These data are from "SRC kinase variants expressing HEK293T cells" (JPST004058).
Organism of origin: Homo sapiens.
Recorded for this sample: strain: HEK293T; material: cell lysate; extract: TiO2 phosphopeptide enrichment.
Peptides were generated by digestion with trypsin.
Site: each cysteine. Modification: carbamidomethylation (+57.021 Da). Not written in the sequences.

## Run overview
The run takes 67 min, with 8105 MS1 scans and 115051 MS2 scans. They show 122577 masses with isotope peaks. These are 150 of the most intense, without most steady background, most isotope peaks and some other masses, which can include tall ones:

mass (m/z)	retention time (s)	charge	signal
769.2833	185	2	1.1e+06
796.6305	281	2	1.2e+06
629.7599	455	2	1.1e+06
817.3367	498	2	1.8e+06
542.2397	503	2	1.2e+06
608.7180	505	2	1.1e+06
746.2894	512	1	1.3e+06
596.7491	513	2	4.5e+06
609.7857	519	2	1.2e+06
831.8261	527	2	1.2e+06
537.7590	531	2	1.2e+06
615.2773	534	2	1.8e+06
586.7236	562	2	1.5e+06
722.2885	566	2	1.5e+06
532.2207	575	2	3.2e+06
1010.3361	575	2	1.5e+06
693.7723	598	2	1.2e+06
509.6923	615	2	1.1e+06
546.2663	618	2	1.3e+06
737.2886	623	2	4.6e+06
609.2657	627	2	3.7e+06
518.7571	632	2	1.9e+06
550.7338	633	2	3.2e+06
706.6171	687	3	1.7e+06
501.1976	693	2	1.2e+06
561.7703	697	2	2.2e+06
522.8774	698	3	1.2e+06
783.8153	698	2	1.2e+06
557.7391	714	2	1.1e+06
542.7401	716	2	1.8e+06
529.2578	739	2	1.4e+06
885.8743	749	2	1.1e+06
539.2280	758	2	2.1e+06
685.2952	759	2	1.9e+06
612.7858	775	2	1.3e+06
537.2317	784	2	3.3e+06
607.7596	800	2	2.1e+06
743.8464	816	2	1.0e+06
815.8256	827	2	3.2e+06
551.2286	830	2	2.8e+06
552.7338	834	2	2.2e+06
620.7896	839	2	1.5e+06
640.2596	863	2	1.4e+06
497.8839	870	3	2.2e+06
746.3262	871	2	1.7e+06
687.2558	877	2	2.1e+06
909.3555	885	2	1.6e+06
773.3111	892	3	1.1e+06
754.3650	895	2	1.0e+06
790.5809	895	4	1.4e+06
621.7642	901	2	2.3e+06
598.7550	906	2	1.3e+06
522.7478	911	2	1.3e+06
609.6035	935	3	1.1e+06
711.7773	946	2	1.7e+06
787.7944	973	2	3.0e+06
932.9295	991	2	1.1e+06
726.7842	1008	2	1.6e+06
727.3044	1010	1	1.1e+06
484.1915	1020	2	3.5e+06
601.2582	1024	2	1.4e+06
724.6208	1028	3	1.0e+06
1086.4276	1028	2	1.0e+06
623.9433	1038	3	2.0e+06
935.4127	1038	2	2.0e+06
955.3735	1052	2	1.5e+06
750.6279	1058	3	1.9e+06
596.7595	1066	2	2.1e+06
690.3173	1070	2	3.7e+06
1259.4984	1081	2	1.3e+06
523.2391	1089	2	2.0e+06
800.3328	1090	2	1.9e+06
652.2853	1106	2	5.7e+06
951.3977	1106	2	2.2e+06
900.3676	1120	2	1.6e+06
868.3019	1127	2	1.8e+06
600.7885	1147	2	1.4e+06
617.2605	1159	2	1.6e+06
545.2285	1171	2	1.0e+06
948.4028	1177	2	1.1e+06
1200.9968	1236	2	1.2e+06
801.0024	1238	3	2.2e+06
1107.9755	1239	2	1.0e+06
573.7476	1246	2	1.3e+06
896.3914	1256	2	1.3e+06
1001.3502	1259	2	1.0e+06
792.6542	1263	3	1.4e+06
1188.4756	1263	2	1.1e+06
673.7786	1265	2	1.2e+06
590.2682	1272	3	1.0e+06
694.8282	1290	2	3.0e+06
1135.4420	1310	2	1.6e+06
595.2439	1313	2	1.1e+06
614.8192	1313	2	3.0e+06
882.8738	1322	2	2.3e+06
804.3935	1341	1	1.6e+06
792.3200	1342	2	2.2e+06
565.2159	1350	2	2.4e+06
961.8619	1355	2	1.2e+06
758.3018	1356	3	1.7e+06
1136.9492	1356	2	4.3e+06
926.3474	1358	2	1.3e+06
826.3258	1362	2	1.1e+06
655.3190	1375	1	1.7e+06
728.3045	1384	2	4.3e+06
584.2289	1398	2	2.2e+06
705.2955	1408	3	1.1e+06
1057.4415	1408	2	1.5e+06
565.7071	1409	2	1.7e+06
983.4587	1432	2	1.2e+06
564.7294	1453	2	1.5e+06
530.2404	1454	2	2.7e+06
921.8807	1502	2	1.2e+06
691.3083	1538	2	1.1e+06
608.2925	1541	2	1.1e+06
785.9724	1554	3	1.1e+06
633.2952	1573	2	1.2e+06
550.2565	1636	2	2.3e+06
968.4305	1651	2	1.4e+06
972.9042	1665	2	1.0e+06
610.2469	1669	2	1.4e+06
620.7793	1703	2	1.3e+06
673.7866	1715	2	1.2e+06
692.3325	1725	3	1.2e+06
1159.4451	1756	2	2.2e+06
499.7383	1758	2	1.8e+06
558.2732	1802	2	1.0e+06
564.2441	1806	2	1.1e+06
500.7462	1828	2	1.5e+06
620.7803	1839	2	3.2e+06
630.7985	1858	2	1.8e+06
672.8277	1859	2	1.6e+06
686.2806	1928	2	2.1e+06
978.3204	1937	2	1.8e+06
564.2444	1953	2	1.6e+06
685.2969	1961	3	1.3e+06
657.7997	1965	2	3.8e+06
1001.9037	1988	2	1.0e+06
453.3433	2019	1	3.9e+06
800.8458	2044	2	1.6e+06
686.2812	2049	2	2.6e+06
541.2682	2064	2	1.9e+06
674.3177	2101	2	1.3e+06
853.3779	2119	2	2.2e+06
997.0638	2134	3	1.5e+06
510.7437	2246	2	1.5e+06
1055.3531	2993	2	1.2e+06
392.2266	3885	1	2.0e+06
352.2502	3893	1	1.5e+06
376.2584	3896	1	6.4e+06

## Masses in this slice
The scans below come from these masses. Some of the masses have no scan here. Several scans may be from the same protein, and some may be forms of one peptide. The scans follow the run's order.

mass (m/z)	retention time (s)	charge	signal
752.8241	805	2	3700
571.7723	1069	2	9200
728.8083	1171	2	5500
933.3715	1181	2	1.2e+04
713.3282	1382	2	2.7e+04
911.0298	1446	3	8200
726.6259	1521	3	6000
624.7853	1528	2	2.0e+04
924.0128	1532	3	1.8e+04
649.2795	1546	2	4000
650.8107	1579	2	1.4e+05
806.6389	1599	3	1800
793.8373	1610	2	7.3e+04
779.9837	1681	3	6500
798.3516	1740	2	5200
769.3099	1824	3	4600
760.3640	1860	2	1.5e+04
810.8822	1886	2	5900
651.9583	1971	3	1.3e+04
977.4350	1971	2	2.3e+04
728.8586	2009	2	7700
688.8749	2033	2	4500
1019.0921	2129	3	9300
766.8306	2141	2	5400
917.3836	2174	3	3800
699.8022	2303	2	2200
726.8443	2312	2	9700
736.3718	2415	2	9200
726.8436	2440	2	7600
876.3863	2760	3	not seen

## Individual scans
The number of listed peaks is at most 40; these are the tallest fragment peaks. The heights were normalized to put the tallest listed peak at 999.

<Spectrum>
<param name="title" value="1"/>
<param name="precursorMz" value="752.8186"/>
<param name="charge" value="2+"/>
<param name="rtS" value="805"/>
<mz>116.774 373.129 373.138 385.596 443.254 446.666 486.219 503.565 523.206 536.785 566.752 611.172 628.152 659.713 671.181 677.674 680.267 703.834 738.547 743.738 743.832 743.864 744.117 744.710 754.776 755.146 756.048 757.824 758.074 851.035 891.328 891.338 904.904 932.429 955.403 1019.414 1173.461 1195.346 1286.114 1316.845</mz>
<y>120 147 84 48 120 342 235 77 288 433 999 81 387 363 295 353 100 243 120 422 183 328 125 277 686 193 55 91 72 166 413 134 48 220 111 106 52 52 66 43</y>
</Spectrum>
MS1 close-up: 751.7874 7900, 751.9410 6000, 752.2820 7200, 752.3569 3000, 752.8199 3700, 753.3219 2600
Ions assigned:
891.33 y7
1019.41 y8
566.75 y9++
373.14 b4
486.22 b5
703.83 parent-H3PO4++
Match: AEGDIKPY[Phospho]SSSDR
How sure: 0.85
Other candidates: none close
Source protein: Alpha-tubulin N-acetyltransferase 1 (ATAT1, Q5SQI0)

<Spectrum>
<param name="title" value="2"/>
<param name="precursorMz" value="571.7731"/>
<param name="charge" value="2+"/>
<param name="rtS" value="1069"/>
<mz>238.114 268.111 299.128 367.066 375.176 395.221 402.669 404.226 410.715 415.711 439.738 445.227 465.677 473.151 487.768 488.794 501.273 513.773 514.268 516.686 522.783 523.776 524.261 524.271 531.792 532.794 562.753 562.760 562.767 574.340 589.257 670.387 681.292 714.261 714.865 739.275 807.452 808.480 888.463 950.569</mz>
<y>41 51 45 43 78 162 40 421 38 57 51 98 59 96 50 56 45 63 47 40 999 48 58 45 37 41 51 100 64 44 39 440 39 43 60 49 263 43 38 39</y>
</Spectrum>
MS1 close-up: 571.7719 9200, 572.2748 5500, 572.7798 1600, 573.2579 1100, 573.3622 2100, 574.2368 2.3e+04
Ions assigned:
670.39 y6
807.45 y7
404.23 y7++
439.74 y8++
473.15 b4
395.22 y7-H2O++
375.18 b4-H3PO4
522.78 parent-H3PO4++
562.77 parent-H2O++
Match: S[Phospho]PAHPTPLSR
How sure: 0.90
Other candidates: none close
Source protein: Metal transporter CNNM4 (CNNM4, Q6P4Q7)

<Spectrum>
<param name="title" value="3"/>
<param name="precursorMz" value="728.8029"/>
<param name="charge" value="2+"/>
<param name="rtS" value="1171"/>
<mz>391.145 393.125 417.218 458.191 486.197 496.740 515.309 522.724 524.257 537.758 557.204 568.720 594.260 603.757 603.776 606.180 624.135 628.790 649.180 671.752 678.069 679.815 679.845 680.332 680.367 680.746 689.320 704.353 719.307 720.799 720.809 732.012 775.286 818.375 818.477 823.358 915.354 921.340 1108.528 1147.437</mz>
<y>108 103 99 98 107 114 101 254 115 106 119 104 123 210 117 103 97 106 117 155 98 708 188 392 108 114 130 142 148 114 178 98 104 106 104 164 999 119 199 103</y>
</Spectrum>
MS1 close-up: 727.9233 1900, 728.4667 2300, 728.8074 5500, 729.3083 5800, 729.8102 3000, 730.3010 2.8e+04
Ions assigned:
915.35 y7
603.76 y9++
921.34 b7
1147.44 b9
1108.53 y9-H3PO4
524.26 b4-H2O
823.36 b7-H3PO4
679.82 parent-H3PO4++
606.18 internal PDS[Phospho]PE
Match: SYYKPDS[Phospho]PEYK
How sure: 0.90
Other candidates: none close
Source protein: Protein polybromo-1 (PBRM1, Q86U86)

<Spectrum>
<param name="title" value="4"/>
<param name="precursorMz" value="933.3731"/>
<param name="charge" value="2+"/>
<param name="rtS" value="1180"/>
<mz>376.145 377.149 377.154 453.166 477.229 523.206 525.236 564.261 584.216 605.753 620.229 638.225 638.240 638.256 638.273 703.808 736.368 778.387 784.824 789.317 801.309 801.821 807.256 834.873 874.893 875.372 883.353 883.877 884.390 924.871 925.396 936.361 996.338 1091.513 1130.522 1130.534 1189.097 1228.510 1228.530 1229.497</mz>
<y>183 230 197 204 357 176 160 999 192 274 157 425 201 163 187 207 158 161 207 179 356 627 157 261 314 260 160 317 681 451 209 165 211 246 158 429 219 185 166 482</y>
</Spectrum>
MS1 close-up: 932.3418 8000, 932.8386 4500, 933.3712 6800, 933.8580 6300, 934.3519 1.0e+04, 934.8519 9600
Ions assigned:
477.23 y4
564.26 y5
778.39 y7
1228.51 y11
801.31 y14++
523.21 b4
638.23 b5
1130.53 y11-H3PO4
605.75 y11-H2O++
376.15 b3-H2O
620.23 b5-H2O
884.39 parent-H3PO4++
924.87 parent-NH3++
Match: YTEEDPS[Phospho]GETLSSENK
How sure: 0.85
Other candidates: none close
Source protein: DNA excision repair protein ERCC-6-like (ERCC6L, Q2NKX8)

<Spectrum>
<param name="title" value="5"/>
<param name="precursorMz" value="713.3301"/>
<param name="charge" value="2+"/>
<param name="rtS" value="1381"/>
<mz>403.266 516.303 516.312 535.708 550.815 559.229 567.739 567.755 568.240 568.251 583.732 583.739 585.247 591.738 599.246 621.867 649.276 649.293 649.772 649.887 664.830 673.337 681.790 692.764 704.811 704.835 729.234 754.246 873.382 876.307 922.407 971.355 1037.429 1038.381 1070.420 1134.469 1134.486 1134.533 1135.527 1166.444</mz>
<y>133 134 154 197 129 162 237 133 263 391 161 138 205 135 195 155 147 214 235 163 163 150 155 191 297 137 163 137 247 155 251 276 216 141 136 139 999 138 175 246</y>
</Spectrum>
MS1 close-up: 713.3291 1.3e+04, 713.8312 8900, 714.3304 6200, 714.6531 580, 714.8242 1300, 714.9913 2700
Ions assigned:
516.31 y4
922.41 y6
1037.43 y7
1134.49 y8
567.76 y8++
649.28 y9++
1038.38 b7
1166.44 b8
583.73 b8++
559.23 y8-NH3++
704.81 parent-NH3++
Match: KYPDY[Phospho]YQQIK
How sure: 0.50
Other candidates: KYPDYY[Phospho]QQIK [0.50]
The peaks do not settle the modification site.
Source protein: Protein polybromo-1 (PBRM1, Q86U86)

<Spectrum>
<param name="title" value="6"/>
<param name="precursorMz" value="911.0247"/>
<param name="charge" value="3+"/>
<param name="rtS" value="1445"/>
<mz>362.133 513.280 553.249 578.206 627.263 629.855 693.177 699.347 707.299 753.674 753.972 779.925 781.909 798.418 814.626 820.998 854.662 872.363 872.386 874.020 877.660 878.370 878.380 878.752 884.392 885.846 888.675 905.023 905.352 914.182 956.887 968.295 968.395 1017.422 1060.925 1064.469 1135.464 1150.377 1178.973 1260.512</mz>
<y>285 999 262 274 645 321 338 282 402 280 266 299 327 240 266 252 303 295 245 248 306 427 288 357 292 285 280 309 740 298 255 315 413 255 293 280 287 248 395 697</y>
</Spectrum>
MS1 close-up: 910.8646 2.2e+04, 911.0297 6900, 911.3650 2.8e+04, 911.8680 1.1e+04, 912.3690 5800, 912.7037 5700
Ions assigned:
513.28 y5
707.30 y13++
1017.42 y19++
1060.93 y20++
878.37 parent-H3PO4+++
905.02 parent-H2O+++
905.35 parent-NH3+++
Match: ATS[Phospho]PSSSVSGDFDDGHHS[Phospho]VSTPGPSR
How sure: 0.15
Other candidates: ATS[Phospho]PSSSVSGDFDDGHHSVS[Phospho]TPGPSR [0.10]; ATS[Phospho]PSSSVSGDFDDGHHSVST[Phospho]PGPSR [0.05]
The peaks do not settle the modification site.
Source protein: Protein polybromo-1 (PBRM1, Q86U86), if the peptide is right

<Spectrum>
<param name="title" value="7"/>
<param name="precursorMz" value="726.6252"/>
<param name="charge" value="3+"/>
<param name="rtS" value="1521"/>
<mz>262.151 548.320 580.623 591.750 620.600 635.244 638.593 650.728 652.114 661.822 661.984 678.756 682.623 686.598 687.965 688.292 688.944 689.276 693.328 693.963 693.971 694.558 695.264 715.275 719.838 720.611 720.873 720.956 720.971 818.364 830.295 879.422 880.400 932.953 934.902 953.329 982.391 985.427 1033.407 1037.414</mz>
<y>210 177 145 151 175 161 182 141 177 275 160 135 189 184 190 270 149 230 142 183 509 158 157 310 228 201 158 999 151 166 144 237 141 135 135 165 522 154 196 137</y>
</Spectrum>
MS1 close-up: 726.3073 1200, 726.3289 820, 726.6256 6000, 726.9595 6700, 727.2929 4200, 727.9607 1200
Ions assigned:
879.42 y7
661.82 y11++
818.36 y14-H3PO4++
693.96 parent-H3PO4+++
720.61 parent-H2O+++
720.96 parent-NH3+++
Match: NTDNS[Phospho]EDSRAEDNFNLEK
How sure: 0.55
Other candidates: none close
Source protein: Protein polybromo-1 (PBRM1, Q86U86), if the peptide is right

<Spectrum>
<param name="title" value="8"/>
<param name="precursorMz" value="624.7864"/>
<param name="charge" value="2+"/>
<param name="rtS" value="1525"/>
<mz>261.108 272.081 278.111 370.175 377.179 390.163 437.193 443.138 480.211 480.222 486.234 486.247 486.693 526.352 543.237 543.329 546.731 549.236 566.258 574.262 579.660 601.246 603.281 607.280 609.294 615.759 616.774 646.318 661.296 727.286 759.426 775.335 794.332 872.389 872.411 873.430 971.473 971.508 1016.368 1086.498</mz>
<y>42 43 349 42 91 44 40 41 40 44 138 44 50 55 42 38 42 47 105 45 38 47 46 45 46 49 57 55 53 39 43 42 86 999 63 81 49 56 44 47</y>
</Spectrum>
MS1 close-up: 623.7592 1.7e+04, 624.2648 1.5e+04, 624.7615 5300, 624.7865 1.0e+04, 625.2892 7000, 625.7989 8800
Ions assigned:
574.26 y4
661.30 y5
775.34 y6
872.39 y7
971.47 y8
486.23 y8++
278.11 b2
377.18 b3
Match: YNVPNSAIY[Phospho]K
How sure: 0.99
Other candidates: none close
Source protein: Protein polybromo-1 (PBRM1, Q86U86)

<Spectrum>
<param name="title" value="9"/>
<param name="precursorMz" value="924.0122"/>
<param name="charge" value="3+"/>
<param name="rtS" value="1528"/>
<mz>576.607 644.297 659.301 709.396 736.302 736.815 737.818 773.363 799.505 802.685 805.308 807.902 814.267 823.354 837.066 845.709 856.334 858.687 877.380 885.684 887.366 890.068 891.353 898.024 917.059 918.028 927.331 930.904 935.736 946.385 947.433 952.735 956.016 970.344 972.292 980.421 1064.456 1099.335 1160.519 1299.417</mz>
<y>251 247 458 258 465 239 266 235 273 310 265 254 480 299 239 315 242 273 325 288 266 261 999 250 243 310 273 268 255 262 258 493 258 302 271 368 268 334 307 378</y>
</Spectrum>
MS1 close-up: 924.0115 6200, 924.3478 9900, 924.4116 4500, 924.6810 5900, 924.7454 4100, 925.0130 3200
Ions assigned:
736.30 y12++
1099.34 b9
1299.42 b11
891.35 parent-H3PO4+++
Match: DGDEKT[Phospho]DEEAEGPY[Phospho]SDNEMLTHK
How sure: 0.35
Other candidates: DGDEKT[Phospho]DEEAEGPYS[Phospho]DNEMLTHK [0.10]; DGDEKT[Phospho]DEEAEGPYSDNEMLT[Phospho]HK [0.10]
The peaks do not settle the modification site.
Source protein: Receptor expression-enhancing protein 3 (REEP3, Q6NUK4), if the peptide is right

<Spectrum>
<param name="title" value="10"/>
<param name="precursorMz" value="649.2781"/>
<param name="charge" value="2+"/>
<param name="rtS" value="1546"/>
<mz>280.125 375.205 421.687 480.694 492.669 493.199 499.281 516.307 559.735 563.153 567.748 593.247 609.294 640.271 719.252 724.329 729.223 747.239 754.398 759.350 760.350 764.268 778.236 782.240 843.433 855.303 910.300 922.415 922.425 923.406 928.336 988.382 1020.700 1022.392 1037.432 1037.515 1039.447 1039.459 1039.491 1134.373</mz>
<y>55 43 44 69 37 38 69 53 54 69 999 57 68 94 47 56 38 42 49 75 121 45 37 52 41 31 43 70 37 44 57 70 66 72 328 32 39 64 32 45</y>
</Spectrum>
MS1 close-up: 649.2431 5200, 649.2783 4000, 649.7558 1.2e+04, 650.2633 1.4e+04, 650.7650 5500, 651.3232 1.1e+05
Ions assigned:
516.31 y4
759.35 y5
922.42 y6
1037.43 y7
567.75 y8++
782.24 b5
910.30 b6
499.28 y4-NH3
640.27 parent-H2O++
747.24 internal PDYY[Phospho]Q
Match: YPDYY[Phospho]QQIK
How sure: 0.95
Other candidates: none close
Source protein: Protein polybromo-1 (PBRM1, Q86U86)

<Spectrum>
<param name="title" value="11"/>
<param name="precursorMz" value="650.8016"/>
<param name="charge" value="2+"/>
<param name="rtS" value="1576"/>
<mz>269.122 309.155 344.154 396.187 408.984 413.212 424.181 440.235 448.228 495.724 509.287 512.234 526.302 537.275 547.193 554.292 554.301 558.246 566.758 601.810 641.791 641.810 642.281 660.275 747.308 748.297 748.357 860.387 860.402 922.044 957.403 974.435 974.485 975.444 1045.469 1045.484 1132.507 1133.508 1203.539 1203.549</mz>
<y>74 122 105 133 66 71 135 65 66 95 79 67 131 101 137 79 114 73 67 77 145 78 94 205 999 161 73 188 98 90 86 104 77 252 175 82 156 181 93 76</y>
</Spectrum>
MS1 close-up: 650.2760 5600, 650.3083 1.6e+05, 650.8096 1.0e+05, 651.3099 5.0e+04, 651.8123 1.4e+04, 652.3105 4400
Ions assigned:
547.19 y3
660.28 y4
747.31 y5
860.39 y6
974.44 y7
1045.47 y8
1132.51 y9
566.76 y9++
1203.54 y10
554.29 b6
957.40 y7-NH3
558.25 y9-NH3++
309.16 b4-H2O
424.18 b5-NH3
537.28 b6-NH3
601.81 parent-H3PO4++
641.79 parent-H2O++
642.28 parent-NH3++
344.15 internal ASAN
1133.51 y9 isotope
Match: PASANISLY[Phospho]ER
How sure: 0.99
Other candidates: none close
Source protein: Lysine-specific demethylase PHF2 (PHF2, O75151)

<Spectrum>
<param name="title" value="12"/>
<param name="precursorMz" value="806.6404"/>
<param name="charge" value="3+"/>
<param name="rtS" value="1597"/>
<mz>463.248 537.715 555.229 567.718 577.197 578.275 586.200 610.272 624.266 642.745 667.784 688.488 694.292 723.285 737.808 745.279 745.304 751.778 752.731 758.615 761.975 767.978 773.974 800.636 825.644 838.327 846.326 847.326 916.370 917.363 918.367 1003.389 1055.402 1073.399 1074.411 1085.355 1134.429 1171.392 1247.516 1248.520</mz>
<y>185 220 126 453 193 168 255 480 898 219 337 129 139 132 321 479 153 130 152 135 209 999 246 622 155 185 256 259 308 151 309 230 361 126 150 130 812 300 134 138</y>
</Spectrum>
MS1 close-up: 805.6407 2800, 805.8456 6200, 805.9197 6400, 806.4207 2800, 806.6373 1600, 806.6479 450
Ions assigned:
463.25 y5
578.28 y6
745.28 y7
846.33 y8
917.36 y9
1171.39 y11
586.20 y11++
642.75 y12++
751.78 y14++
916.37 b8
1003.39 b9
1134.43 b10
567.72 b10++
1247.52 b11
624.27 b11++
667.78 b12++
1073.40 y11-H3PO4
577.20 y11-H2O++
737.81 b14-H3PO4++
773.97 parent-H3PO4+++
800.64 parent-H2O+++
847.33 y8 isotope
1074.41 y11-H3PO4 isotope
1248.52 b11 isotope
Match: RDDIEDGDSMISS[Phospho]ATS[Phospho]DTGSAK
How sure: 0.50
Other candidates: RDDIEDGDSMISS[Phospho]AT[Phospho]SDTGSAK [0.15]; RDDIEDGDSMIS[Phospho]SATS[Phospho]DTGSAK [0.10]
The peaks do not settle the modification site.
Source protein: Protein polybromo-1 (PBRM1, Q86U86), if the peptide is right

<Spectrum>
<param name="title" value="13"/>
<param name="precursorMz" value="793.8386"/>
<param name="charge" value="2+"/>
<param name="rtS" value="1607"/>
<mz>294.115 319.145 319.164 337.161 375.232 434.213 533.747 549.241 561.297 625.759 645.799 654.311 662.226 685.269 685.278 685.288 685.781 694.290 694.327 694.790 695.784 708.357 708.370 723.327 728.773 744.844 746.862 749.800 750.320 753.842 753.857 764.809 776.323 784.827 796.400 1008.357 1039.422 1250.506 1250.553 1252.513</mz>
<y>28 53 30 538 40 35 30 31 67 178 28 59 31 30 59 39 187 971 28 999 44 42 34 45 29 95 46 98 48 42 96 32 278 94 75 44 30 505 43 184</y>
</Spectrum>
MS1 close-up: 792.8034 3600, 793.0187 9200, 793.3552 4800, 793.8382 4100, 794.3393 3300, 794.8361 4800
Ions assigned:
375.23 y3
561.30 y5
708.37 y6
1250.51 y10
625.76 y10++
694.29 y11++
337.16 b3
434.21 b4
549.24 b5
685.28 y11-H2O++
685.78 y11-NH3++
749.80 y12-NH3++
319.15 b3-H2O
1008.36 b8-H2O
744.84 parent-H3PO4++
784.83 parent-H2O++
694.79 y11++ isotope
Match: AQHPDY[Phospho]SFGELSR
How sure: 0.99
Other candidates: none close
Source protein: Protein polybromo-1 (PBRM1, Q86U86)

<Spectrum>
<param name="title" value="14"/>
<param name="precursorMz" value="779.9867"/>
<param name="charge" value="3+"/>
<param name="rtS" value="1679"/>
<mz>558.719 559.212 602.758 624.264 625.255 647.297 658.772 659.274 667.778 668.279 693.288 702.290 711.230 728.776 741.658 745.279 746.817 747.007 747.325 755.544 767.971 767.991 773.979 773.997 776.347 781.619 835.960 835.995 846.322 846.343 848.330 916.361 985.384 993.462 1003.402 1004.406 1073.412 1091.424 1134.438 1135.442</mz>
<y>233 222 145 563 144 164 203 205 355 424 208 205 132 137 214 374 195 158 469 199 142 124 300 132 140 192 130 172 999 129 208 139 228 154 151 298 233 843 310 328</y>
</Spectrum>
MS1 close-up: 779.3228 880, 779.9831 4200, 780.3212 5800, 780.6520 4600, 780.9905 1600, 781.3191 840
Ions assigned:
745.28 y7
846.32 y8
1004.41 y10
1091.42 y11
602.76 y12++
668.28 y13++
916.36 b8
1003.40 b9
1134.44 b10
624.26 b11++
667.78 b12++
746.82 b14++
647.30 y7-H3PO4
993.46 y11-H3PO4
1073.41 y11-H2O
985.38 b9-H2O
558.72 b10-H2O++
559.21 b10-NH3++
658.77 b12-H2O++
659.27 b12-NH3++
702.29 b13-H2O++
747.33 parent-H3PO4+++
773.98 parent-H2O+++
1135.44 b10 isotope
Match: RDDIEDGDSMISSATSDTGS[Phospho]AK
How sure: 0.40
Other candidates: RDDIEDGDSMISSATSDT[Phospho]GSAK [0.35]; RDDIEDGDSMISSATS[Phospho]DTGSAK [0.15]
The peaks do not settle the modification site.
Source protein: Protein polybromo-1 (PBRM1, Q86U86)

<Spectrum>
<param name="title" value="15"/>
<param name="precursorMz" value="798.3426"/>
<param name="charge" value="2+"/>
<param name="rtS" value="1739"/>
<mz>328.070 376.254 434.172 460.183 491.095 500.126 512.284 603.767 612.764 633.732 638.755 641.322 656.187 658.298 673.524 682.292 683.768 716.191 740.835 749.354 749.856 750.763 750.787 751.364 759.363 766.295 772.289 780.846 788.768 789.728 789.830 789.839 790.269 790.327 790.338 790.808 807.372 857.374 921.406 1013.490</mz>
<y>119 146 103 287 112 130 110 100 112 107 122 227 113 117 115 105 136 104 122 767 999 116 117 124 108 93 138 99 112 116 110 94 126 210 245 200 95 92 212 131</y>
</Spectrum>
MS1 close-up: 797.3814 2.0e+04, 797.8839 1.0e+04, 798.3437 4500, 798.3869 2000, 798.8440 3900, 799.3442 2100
Ions assigned:
512.28 y4
641.32 y5
921.41 y7
460.18 b4
603.77 y10-NH3++
857.37 b8-H3PO4
749.35 parent-H3PO4++
789.83 parent-NH3++
749.86 parent-H3PO4++ isotope
790.33 parent-NH3++ isotope
Match: [Gln->pyro-Glu]-QNFSSQS[Phospho]LEHVEK
How sure: 0.85
Other candidates: none close
Source protein: DNA excision repair protein ERCC-6-like (ERCC6L, Q2NKX8)

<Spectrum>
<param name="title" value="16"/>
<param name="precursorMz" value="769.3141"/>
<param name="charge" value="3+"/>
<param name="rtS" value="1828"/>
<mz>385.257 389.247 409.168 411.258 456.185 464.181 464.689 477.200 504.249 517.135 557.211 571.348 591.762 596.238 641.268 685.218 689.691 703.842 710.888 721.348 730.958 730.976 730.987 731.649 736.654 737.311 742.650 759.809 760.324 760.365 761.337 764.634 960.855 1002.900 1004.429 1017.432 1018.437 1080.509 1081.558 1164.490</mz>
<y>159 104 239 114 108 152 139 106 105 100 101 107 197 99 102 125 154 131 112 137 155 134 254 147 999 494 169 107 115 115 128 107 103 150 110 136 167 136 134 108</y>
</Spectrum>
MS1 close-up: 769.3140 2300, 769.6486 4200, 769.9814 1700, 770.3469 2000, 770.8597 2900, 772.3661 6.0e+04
Ions assigned:
389.25 y3
591.76 y9++
1164.49 y9-H2O
736.65 parent-H3PO4+++
Match: HY[Phospho]NEEGSQVY[Phospho]NDAHILEK
How sure: 0.40
Other candidates: HYNEEGS[Phospho]QVY[Phospho]NDAHILEK [0.15]
The peaks do not settle the modification site.
Source protein: Protein polybromo-1 (PBRM1, Q86U86), if the peptide is right

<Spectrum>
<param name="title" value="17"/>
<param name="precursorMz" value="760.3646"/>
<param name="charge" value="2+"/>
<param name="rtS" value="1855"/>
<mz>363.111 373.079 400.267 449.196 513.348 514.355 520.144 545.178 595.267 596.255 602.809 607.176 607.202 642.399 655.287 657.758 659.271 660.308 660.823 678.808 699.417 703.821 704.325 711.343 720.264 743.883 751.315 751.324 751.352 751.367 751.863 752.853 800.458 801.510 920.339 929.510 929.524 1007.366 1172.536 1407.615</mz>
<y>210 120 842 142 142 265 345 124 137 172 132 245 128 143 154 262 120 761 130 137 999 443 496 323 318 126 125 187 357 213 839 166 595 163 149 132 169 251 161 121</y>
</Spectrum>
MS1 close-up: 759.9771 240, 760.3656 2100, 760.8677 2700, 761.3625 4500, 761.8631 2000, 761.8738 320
Ions assigned:
400.27 y3
513.35 y4
642.40 y5
699.42 y6
800.46 y7
929.51 y8
1172.54 y9
660.31 y10++
703.82 y11++
720.26 b5
1007.37 b8
678.81 b11-NH3++
751.35 parent-H2O++
751.86 parent-NH3++
373.08 internal Y[Phospho]E
520.14 internal FY[Phospho]E
607.18 internal SFY[Phospho]E
704.33 y11++ isotope
Match: LSFY[Phospho]ETGEIPRK
How sure: 0.99
Other candidates: none close
Source protein: Nucleolar protein 56 (NOP56, O00567)

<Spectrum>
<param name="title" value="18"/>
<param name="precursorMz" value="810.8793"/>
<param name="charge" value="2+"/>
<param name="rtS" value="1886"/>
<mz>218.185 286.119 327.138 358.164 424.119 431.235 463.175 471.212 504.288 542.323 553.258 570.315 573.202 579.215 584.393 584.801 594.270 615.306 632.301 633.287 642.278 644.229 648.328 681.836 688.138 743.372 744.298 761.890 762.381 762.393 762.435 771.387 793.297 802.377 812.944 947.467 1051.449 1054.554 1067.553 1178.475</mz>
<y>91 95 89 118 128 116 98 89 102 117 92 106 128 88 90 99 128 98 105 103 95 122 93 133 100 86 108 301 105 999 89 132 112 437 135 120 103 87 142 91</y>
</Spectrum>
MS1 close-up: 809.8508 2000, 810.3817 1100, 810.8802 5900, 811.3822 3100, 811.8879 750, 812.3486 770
Ions assigned:
1051.45 y9
632.30 y11++
681.84 y12++
358.16 b3
570.32 b5
542.32 a5
761.89 parent-H3PO4++
802.38 parent-NH3++
Match: EEVVLLTHGDS[Phospho]VDK
How sure: 0.30
Other candidates: EEVVLLT[Phospho]HGDSVDK [0.25]
The peaks do not settle the modification site.
Source protein: GMP synthase [glutamine-hydrolyzing] (GMPS, P49915), if the peptide is right

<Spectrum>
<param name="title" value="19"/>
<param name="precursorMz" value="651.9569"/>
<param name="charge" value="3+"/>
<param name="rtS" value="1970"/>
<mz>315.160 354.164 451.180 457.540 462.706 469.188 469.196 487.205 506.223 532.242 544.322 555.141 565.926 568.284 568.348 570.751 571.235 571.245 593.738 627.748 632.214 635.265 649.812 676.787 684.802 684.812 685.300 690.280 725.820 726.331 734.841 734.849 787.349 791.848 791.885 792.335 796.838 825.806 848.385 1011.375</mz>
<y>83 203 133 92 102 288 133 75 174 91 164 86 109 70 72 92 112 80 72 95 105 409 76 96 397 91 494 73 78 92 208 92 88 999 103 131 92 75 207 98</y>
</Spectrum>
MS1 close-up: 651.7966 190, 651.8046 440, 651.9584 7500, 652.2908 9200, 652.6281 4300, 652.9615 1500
Ions assigned:
544.32 y4
787.35 y5
462.71 y6++
506.22 y7++
570.75 y8++
635.27 y9++
684.80 y10++
791.85 y12++
848.39 y13++
565.93 y13+++
487.21 b4
725.82 y11-NH3++
354.16 b3-H2O
469.20 b4-H2O
685.30 y10++ isotope
Match: EELDVVEESHY[Phospho]IQQR
How sure: 0.99
Other candidates: none close
Source protein: DNA excision repair protein ERCC-6-like (ERCC6L, Q2NKX8)

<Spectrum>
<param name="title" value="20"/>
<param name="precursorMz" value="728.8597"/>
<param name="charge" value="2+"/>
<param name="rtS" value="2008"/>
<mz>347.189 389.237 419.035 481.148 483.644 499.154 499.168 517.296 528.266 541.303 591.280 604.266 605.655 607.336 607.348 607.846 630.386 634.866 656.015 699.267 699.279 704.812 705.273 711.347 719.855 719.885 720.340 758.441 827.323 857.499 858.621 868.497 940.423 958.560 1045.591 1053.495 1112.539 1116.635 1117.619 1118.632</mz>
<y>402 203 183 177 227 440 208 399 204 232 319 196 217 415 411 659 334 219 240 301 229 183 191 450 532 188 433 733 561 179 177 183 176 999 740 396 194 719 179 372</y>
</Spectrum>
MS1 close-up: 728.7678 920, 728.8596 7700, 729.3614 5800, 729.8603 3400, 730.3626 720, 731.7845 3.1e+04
Ions assigned:
347.19 y3
517.30 y5
630.39 y6
758.44 y7
857.50 y8
958.56 y9
1045.59 y10
1116.64 y11
607.35 y12++
499.15 b4
699.28 b6
827.32 b7
940.42 b8
1053.50 b9
481.15 b4-H2O
719.86 parent-H2O++
720.34 parent-NH3++
Match: Y[Phospho]PASTVQILGAEK
How sure: 0.99
Other candidates: none close
Source protein: Nucleolar protein 56 (NOP56, O00567)

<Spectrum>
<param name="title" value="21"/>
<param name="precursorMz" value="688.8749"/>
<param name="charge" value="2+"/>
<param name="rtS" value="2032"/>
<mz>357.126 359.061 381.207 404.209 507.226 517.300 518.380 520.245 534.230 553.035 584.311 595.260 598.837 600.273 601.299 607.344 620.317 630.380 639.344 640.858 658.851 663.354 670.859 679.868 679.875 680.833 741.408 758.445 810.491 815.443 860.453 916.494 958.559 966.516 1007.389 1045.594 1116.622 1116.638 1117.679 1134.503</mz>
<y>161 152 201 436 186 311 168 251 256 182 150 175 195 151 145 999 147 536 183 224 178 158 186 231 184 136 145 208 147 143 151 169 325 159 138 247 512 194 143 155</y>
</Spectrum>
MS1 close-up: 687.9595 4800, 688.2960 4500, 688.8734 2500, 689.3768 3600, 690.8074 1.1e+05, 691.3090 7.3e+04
Compared with scan 20, the neutral mass is about 79.97 Da lighter. Shared peaks include that scan's y5, y6, y7, y9, y10, y11 and y12++. Shifted by that mass: scan 20's b8 to 860.45.
Ions assigned:
404.21 y4
517.30 y5
630.38 y6
758.45 y7
958.56 y9
1045.59 y10
1116.62 y11
607.34 y12++
520.25 b5
860.45 b8
741.41 y7-NH3
598.84 y12-NH3++
601.30 b6-H2O
679.87 parent-H2O++
Match: YPASTVQILGAEK
How sure: 0.99
Other candidates: none close
Source protein: Nucleolar protein 56 (NOP56, O00567)

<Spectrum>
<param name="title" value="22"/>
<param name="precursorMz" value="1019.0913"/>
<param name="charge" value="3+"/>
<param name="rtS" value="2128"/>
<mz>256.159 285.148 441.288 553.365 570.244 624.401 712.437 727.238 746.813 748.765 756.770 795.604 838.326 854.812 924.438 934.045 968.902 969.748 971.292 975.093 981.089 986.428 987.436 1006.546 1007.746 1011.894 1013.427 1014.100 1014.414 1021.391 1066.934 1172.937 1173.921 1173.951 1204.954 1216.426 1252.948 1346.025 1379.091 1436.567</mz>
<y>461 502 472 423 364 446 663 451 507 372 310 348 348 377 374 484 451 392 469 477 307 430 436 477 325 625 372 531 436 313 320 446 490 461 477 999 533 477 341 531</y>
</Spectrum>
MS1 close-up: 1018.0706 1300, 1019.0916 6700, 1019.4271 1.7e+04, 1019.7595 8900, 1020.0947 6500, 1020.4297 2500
Ions assigned:
746.81 y12++
1216.43 y20++
256.16 b3
553.37 b6
624.40 b7
986.43 parent-H3PO4+++
1013.43 parent-NH3+++
Match: LAALALASSENSS[Phospho]ST[Phospho]PEECEEMSEKPK
How sure: 0.05
Other candidates: LAALALASSENS[Phospho]SST[Phospho]PEECEEMSEKPK [0.05]; LAALALASSENSS[Phospho]S[Phospho]TPEECEEMSEKPK [0.05]; LAALALASSENS[Phospho]SS[Phospho]TPEECEEMSEKPK [0.05]
The peaks do not settle the modification site.
Source protein: Nucleolar protein 56 (NOP56, O00567), if the peptide is right

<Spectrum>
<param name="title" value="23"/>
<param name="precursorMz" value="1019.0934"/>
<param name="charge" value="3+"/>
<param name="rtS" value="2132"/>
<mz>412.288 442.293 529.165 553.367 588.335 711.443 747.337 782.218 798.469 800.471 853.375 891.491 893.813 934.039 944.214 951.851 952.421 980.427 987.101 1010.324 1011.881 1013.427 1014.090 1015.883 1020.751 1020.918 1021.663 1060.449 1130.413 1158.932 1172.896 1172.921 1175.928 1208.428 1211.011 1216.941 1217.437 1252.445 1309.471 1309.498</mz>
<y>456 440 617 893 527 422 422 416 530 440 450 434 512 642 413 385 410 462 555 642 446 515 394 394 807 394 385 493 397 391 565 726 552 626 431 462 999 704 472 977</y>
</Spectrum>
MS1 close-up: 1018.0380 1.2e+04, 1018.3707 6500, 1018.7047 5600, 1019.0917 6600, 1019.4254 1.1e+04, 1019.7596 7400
Ions assigned:
588.34 y5
1172.92 y19++
934.04 y24+++
553.37 b6
711.44 b8
798.47 b9
1015.88 y17-H3PO4++
1013.43 parent-NH3+++
Match: LAALALASSENSSS[Phospho]T[Phospho]PEECEEMSEKPK
How sure: 0.10
Other candidates: LAALALASSENS[Phospho]SST[Phospho]PEECEEMSEKPK [0.10]; LAALALASSENSS[Phospho]ST[Phospho]PEECEEMSEKPK [0.10]; LAALALASSENS[Phospho]SS[Phospho]TPEECEEMSEKPK [0.05]
The peaks do not settle the modification site.
Source protein: Nucleolar protein 56 (NOP56, O00567), if the peptide is right

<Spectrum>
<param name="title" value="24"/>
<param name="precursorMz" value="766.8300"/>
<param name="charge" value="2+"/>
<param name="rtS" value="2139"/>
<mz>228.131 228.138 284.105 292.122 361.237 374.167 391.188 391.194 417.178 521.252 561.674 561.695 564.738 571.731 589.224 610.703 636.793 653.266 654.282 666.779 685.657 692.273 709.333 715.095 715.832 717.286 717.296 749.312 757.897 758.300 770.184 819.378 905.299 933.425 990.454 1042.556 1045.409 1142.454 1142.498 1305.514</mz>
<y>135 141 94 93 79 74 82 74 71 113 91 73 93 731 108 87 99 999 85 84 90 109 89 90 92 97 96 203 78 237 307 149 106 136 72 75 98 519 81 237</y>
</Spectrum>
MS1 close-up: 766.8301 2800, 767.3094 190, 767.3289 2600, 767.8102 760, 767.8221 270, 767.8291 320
Ions assigned:
1045.41 y7
1142.45 y8
571.73 y8++
1305.51 y9
653.27 y9++
717.30 y10++
228.13 b2
391.19 b3
374.17 b3-NH3
758.30 parent-NH3++
770.18 internal PDY[Phospho]Y[Phospho]A
Match: VQYPDY[Phospho]Y[Phospho]AIIK
How sure: 0.90
Other candidates: none close
Source protein: Protein polybromo-1 (PBRM1, Q86U86)

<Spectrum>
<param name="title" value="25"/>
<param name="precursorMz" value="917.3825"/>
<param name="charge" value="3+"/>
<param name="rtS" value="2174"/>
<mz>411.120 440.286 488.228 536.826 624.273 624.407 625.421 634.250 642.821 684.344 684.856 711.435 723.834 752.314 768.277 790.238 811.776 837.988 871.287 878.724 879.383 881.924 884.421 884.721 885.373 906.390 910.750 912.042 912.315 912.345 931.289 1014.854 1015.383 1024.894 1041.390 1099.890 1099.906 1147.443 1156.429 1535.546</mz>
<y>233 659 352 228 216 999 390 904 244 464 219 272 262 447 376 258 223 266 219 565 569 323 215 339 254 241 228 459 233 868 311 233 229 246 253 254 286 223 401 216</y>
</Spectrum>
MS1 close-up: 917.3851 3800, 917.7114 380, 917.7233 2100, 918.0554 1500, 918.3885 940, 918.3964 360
Ions assigned:
752.31 y6
912.35 y7
1041.39 y8
634.25 y10++
1535.55 y12
768.28 y12++
811.78 y13++
912.32 y15++
440.29 b5
624.41 b7
711.44 b8
1147.44 y20-NH3++
884.72 parent-H3PO4+++
Match: LAALALASSENSSS[Phospho]TPEECEEMSEK
How sure: 0.35
Other candidates: LAALALASSENSSST[Phospho]PEECEEMSEK [0.20]; LAALALASSENSS[Phospho]STPEECEEMSEK [0.20]; LAALALASSENS[Phospho]SSTPEECEEMSEK [0.15]
The peaks do not settle the modification site.
Source protein: Nucleolar protein 56 (NOP56, O00567)

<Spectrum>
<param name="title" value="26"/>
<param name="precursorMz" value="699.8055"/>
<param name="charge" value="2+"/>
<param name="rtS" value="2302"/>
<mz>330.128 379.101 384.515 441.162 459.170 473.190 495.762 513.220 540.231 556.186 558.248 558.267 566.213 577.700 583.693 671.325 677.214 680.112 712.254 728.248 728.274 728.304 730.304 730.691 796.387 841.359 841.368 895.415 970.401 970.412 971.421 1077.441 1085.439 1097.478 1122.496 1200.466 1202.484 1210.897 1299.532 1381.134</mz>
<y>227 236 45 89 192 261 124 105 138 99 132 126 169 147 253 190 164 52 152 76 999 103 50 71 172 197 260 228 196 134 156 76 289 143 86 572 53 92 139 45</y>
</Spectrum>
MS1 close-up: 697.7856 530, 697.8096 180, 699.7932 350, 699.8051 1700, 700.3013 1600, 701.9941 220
Ions assigned:
841.37 y5
970.41 y6
1085.44 y7
1200.47 y8
1299.53 y9
558.25 b5
671.33 b6
540.23 b5-H2O
473.19 internal DDEI
971.42 y6 isotope
Match: VVDDEIY[Phospho]YFR
How sure: 0.50
Other candidates: VVDDEIYY[Phospho]FR [0.45]
The peaks do not settle the modification site.
Source protein: Protein polybromo-1 (PBRM1, Q86U86)

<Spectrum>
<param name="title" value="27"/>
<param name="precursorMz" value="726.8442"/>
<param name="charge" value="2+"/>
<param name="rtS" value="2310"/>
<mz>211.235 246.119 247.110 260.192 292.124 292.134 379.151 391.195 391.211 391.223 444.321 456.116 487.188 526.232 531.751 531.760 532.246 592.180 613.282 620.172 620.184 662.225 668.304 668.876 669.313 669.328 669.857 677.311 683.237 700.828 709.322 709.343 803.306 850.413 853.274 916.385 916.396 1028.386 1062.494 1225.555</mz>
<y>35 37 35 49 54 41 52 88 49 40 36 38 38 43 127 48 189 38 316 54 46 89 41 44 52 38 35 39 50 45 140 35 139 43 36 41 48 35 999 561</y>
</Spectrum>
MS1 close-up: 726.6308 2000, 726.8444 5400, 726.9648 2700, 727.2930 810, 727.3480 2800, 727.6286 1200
Against scan 24, this peptide measures about 79.97 Da lighter. The peaks in common include scan 24's b3. Moved by the same mass, divided by the ion's charge: that scan's y8 to 1062.49, y8++ to 531.75, y9 to 1225.56, y9++ to 613.28, y10++ to 677.31.
Ions assigned:
444.32 y4
850.41 y6
1062.49 y8
531.75 y8++
1225.56 y9
613.28 y9++
677.31 y10++
391.20 b3
668.30 y10-H2O++
456.12 internal PDY[Phospho]
803.31 internal PDY[Phospho]YAI
Match: VQYPDY[Phospho]YAIIK
How sure: 0.50
Other candidates: VQYPDYY[Phospho]AIIK [0.45]
The peaks do not settle the modification site.
Source protein: Protein polybromo-1 (PBRM1, Q86U86)

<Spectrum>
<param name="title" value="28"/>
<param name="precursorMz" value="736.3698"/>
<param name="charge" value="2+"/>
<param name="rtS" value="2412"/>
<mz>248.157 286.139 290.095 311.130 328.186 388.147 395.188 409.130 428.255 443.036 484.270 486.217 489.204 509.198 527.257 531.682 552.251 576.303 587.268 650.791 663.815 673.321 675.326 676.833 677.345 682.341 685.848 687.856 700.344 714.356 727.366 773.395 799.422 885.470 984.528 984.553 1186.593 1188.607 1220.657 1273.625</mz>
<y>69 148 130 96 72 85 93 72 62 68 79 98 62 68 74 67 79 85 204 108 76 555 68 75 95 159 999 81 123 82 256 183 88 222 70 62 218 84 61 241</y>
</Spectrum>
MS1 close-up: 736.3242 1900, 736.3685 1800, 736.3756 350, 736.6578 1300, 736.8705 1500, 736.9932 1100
Ions assigned:
248.16 y2
673.32 y5
885.47 y7
984.53 y8
1186.59 y10
1273.63 y11
685.85 y12++
286.14 b3
587.27 b6
700.34 b7
799.42 b8
484.27 y8-NH3++
676.83 y12-H2O++
677.35 y12-NH3++
682.34 b7-H2O
727.37 parent-H2O++
328.19 internal DVL
486.22 internal PSSDV
Match: TPSSDVLVFDYTK
How sure: 0.99
Other candidates: none close
Source protein: Histone-binding protein RBBP7 (RBBP7, Q16576) (or a close relative)

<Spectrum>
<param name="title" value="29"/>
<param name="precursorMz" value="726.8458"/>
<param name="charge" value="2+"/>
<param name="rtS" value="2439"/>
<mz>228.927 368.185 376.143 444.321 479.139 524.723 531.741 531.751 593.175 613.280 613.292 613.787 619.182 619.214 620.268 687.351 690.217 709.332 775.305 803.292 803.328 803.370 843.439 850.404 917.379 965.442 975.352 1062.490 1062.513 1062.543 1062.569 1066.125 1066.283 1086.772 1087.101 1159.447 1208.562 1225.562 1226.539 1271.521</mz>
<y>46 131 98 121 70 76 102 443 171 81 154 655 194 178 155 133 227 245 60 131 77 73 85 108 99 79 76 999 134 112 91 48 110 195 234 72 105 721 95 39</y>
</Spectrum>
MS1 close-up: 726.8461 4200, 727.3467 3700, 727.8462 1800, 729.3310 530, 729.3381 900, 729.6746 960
Relative to scan 24, this peptide measures about 79.97 Da lighter. Moved by the same mass, divided by the ion's charge: that scan's y7 to 965.44, y8 to 1062.49, y8++ to 531.75, y9 to 1225.56, y9++ to 613.28.
Ions assigned:
444.32 y4
687.35 y5
850.40 y6
965.44 y7
1062.49 y8
531.75 y8++
1225.56 y9
613.28 y9++
619.18 internal PDYY[Phospho]
690.22 internal PDYY[Phospho]A
Match: VQYPDYY[Phospho]AIIK
How sure: 0.95
Other candidates: none close
Source protein: Protein polybromo-1 (PBRM1, Q86U86)

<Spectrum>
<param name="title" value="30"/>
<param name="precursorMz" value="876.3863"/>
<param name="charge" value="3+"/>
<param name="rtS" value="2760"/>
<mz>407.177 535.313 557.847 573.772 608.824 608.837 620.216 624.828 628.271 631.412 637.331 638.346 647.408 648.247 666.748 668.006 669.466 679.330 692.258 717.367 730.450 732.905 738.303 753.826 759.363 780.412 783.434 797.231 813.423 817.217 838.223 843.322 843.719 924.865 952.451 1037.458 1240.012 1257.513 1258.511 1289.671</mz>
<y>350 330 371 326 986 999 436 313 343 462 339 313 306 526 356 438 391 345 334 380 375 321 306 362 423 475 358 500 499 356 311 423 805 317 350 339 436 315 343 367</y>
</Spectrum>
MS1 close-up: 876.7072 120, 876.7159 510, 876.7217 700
Ions assigned:
407.18 y4
780.41 y7
608.82 y11++
637.33 y12++
759.36 y14++
952.45 y18++
1257.51 y23++
843.72 parent-H3PO4+++
Match: IGEEQS[Phospho]AEDAEDGPPELLFIHGGH
How sure: 0.90
Other candidates: none close
Source protein: Histone-binding protein RBBP7 (RBBP7, Q16576)

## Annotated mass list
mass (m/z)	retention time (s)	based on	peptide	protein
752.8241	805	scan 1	AEGDIKPY[Phospho]SSSDR	ATAT1
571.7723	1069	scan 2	S[Phospho]PAHPTPLSR	CNNM4
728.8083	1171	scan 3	SYYKPDS[Phospho]PEYK	PBRM1
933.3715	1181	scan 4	YTEEDPS[Phospho]GETLSSENK	ERCC6L
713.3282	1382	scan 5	KYPDY[Phospho]YQQIK (site uncertain)	PBRM1
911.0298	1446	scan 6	ATS[Phospho]PSSSVSGDFDDGHHS[Phospho]VSTPGPSR (only a guess)	PBRM1, if the peptide is right
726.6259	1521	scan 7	NTDNS[Phospho]EDSRAEDNFNLEK (uncertain)	PBRM1, if the peptide is right
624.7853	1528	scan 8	YNVPNSAIY[Phospho]K	PBRM1
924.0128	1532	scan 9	DGDEKT[Phospho]DEEAEGPY[Phospho]SDNEMLTHK (only a guess)	REEP3, if the peptide is right
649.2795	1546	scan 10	YPDYY[Phospho]QQIK	PBRM1
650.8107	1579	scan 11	PASANISLY[Phospho]ER	PHF2
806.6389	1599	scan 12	RDDIEDGDSMISS[Phospho]ATS[Phospho]DTGSAK (uncertain)	PBRM1, if the peptide is right
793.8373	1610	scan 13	AQHPDY[Phospho]SFGELSR	PBRM1
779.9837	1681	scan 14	RDDIEDGDSMISSATSDTGS[Phospho]AK (site uncertain)	PBRM1
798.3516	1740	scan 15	[Gln->pyro-Glu]-QNFSSQS[Phospho]LEHVEK	ERCC6L
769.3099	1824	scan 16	HY[Phospho]NEEGSQVY[Phospho]NDAHILEK (only a guess)	PBRM1, if the peptide is right
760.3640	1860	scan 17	LSFY[Phospho]ETGEIPRK	NOP56
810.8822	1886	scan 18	EEVVLLTHGDS[Phospho]VDK (only a guess)	GMPS, if the peptide is right
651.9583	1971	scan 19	EELDVVEESHY[Phospho]IQQR	ERCC6L
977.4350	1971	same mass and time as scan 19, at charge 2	EELDVVEESHY[Phospho]IQQR	ERCC6L
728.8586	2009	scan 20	Y[Phospho]PASTVQILGAEK	NOP56
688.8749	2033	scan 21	YPASTVQILGAEK	NOP56
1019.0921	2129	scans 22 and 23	LAALALASSENSSS[Phospho]T[Phospho]PEECEEMSEKPK (only a guess)	NOP56, if the peptide is right
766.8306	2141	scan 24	VQYPDY[Phospho]Y[Phospho]AIIK	PBRM1
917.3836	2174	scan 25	LAALALASSENSSS[Phospho]TPEECEEMSEK (site uncertain)	NOP56
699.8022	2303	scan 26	VVDDEIY[Phospho]YFR (site uncertain)	PBRM1
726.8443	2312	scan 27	VQYPDY[Phospho]YAIIK (site uncertain)	PBRM1
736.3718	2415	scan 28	TPSSDVLVFDYTK	RBBP7 (or a close relative)
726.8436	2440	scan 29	VQYPDYY[Phospho]AIIK	PBRM1
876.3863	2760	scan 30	IGEEQS[Phospho]AEDAEDGPPELLFIHGGH	RBBP7

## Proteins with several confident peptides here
- Scans 3, 5, 8, 10, 13, 14, 24, 26, 27 and 29: 8 peptides of Protein polybromo-1 (PBRM1, Q86U86). These scans cover residues 125-135, 215-225, 416-425, 462-471, 490-511, 1283-1292 and 1399-1411 of its 1689 residues. Scans 6, 7, 12 and 16 may belong here too.
- Scans 4, 15 and 19: 3 peptides of DNA excision repair protein ERCC-6-like (ERCC6L, Q2NKX8). These scans cover residues 686-700, 965-977 and 1141-1156 of its 1250 residues.
- Scans 17, 20, 21 and 25: 3 peptides of Nucleolar protein 56 (NOP56, O00567). These scans cover residues 321-333, 405-416 and 454-478 of its 594 residues. Scans 22 and 23 may belong here too.
- Scans 28 and 30: 2 peptides of Histone-binding protein RBBP7 (RBBP7, Q16576). These scans cover residues 143-155 and 349-372 of its 425 residues. 1 of the peptides could also come from a close relative.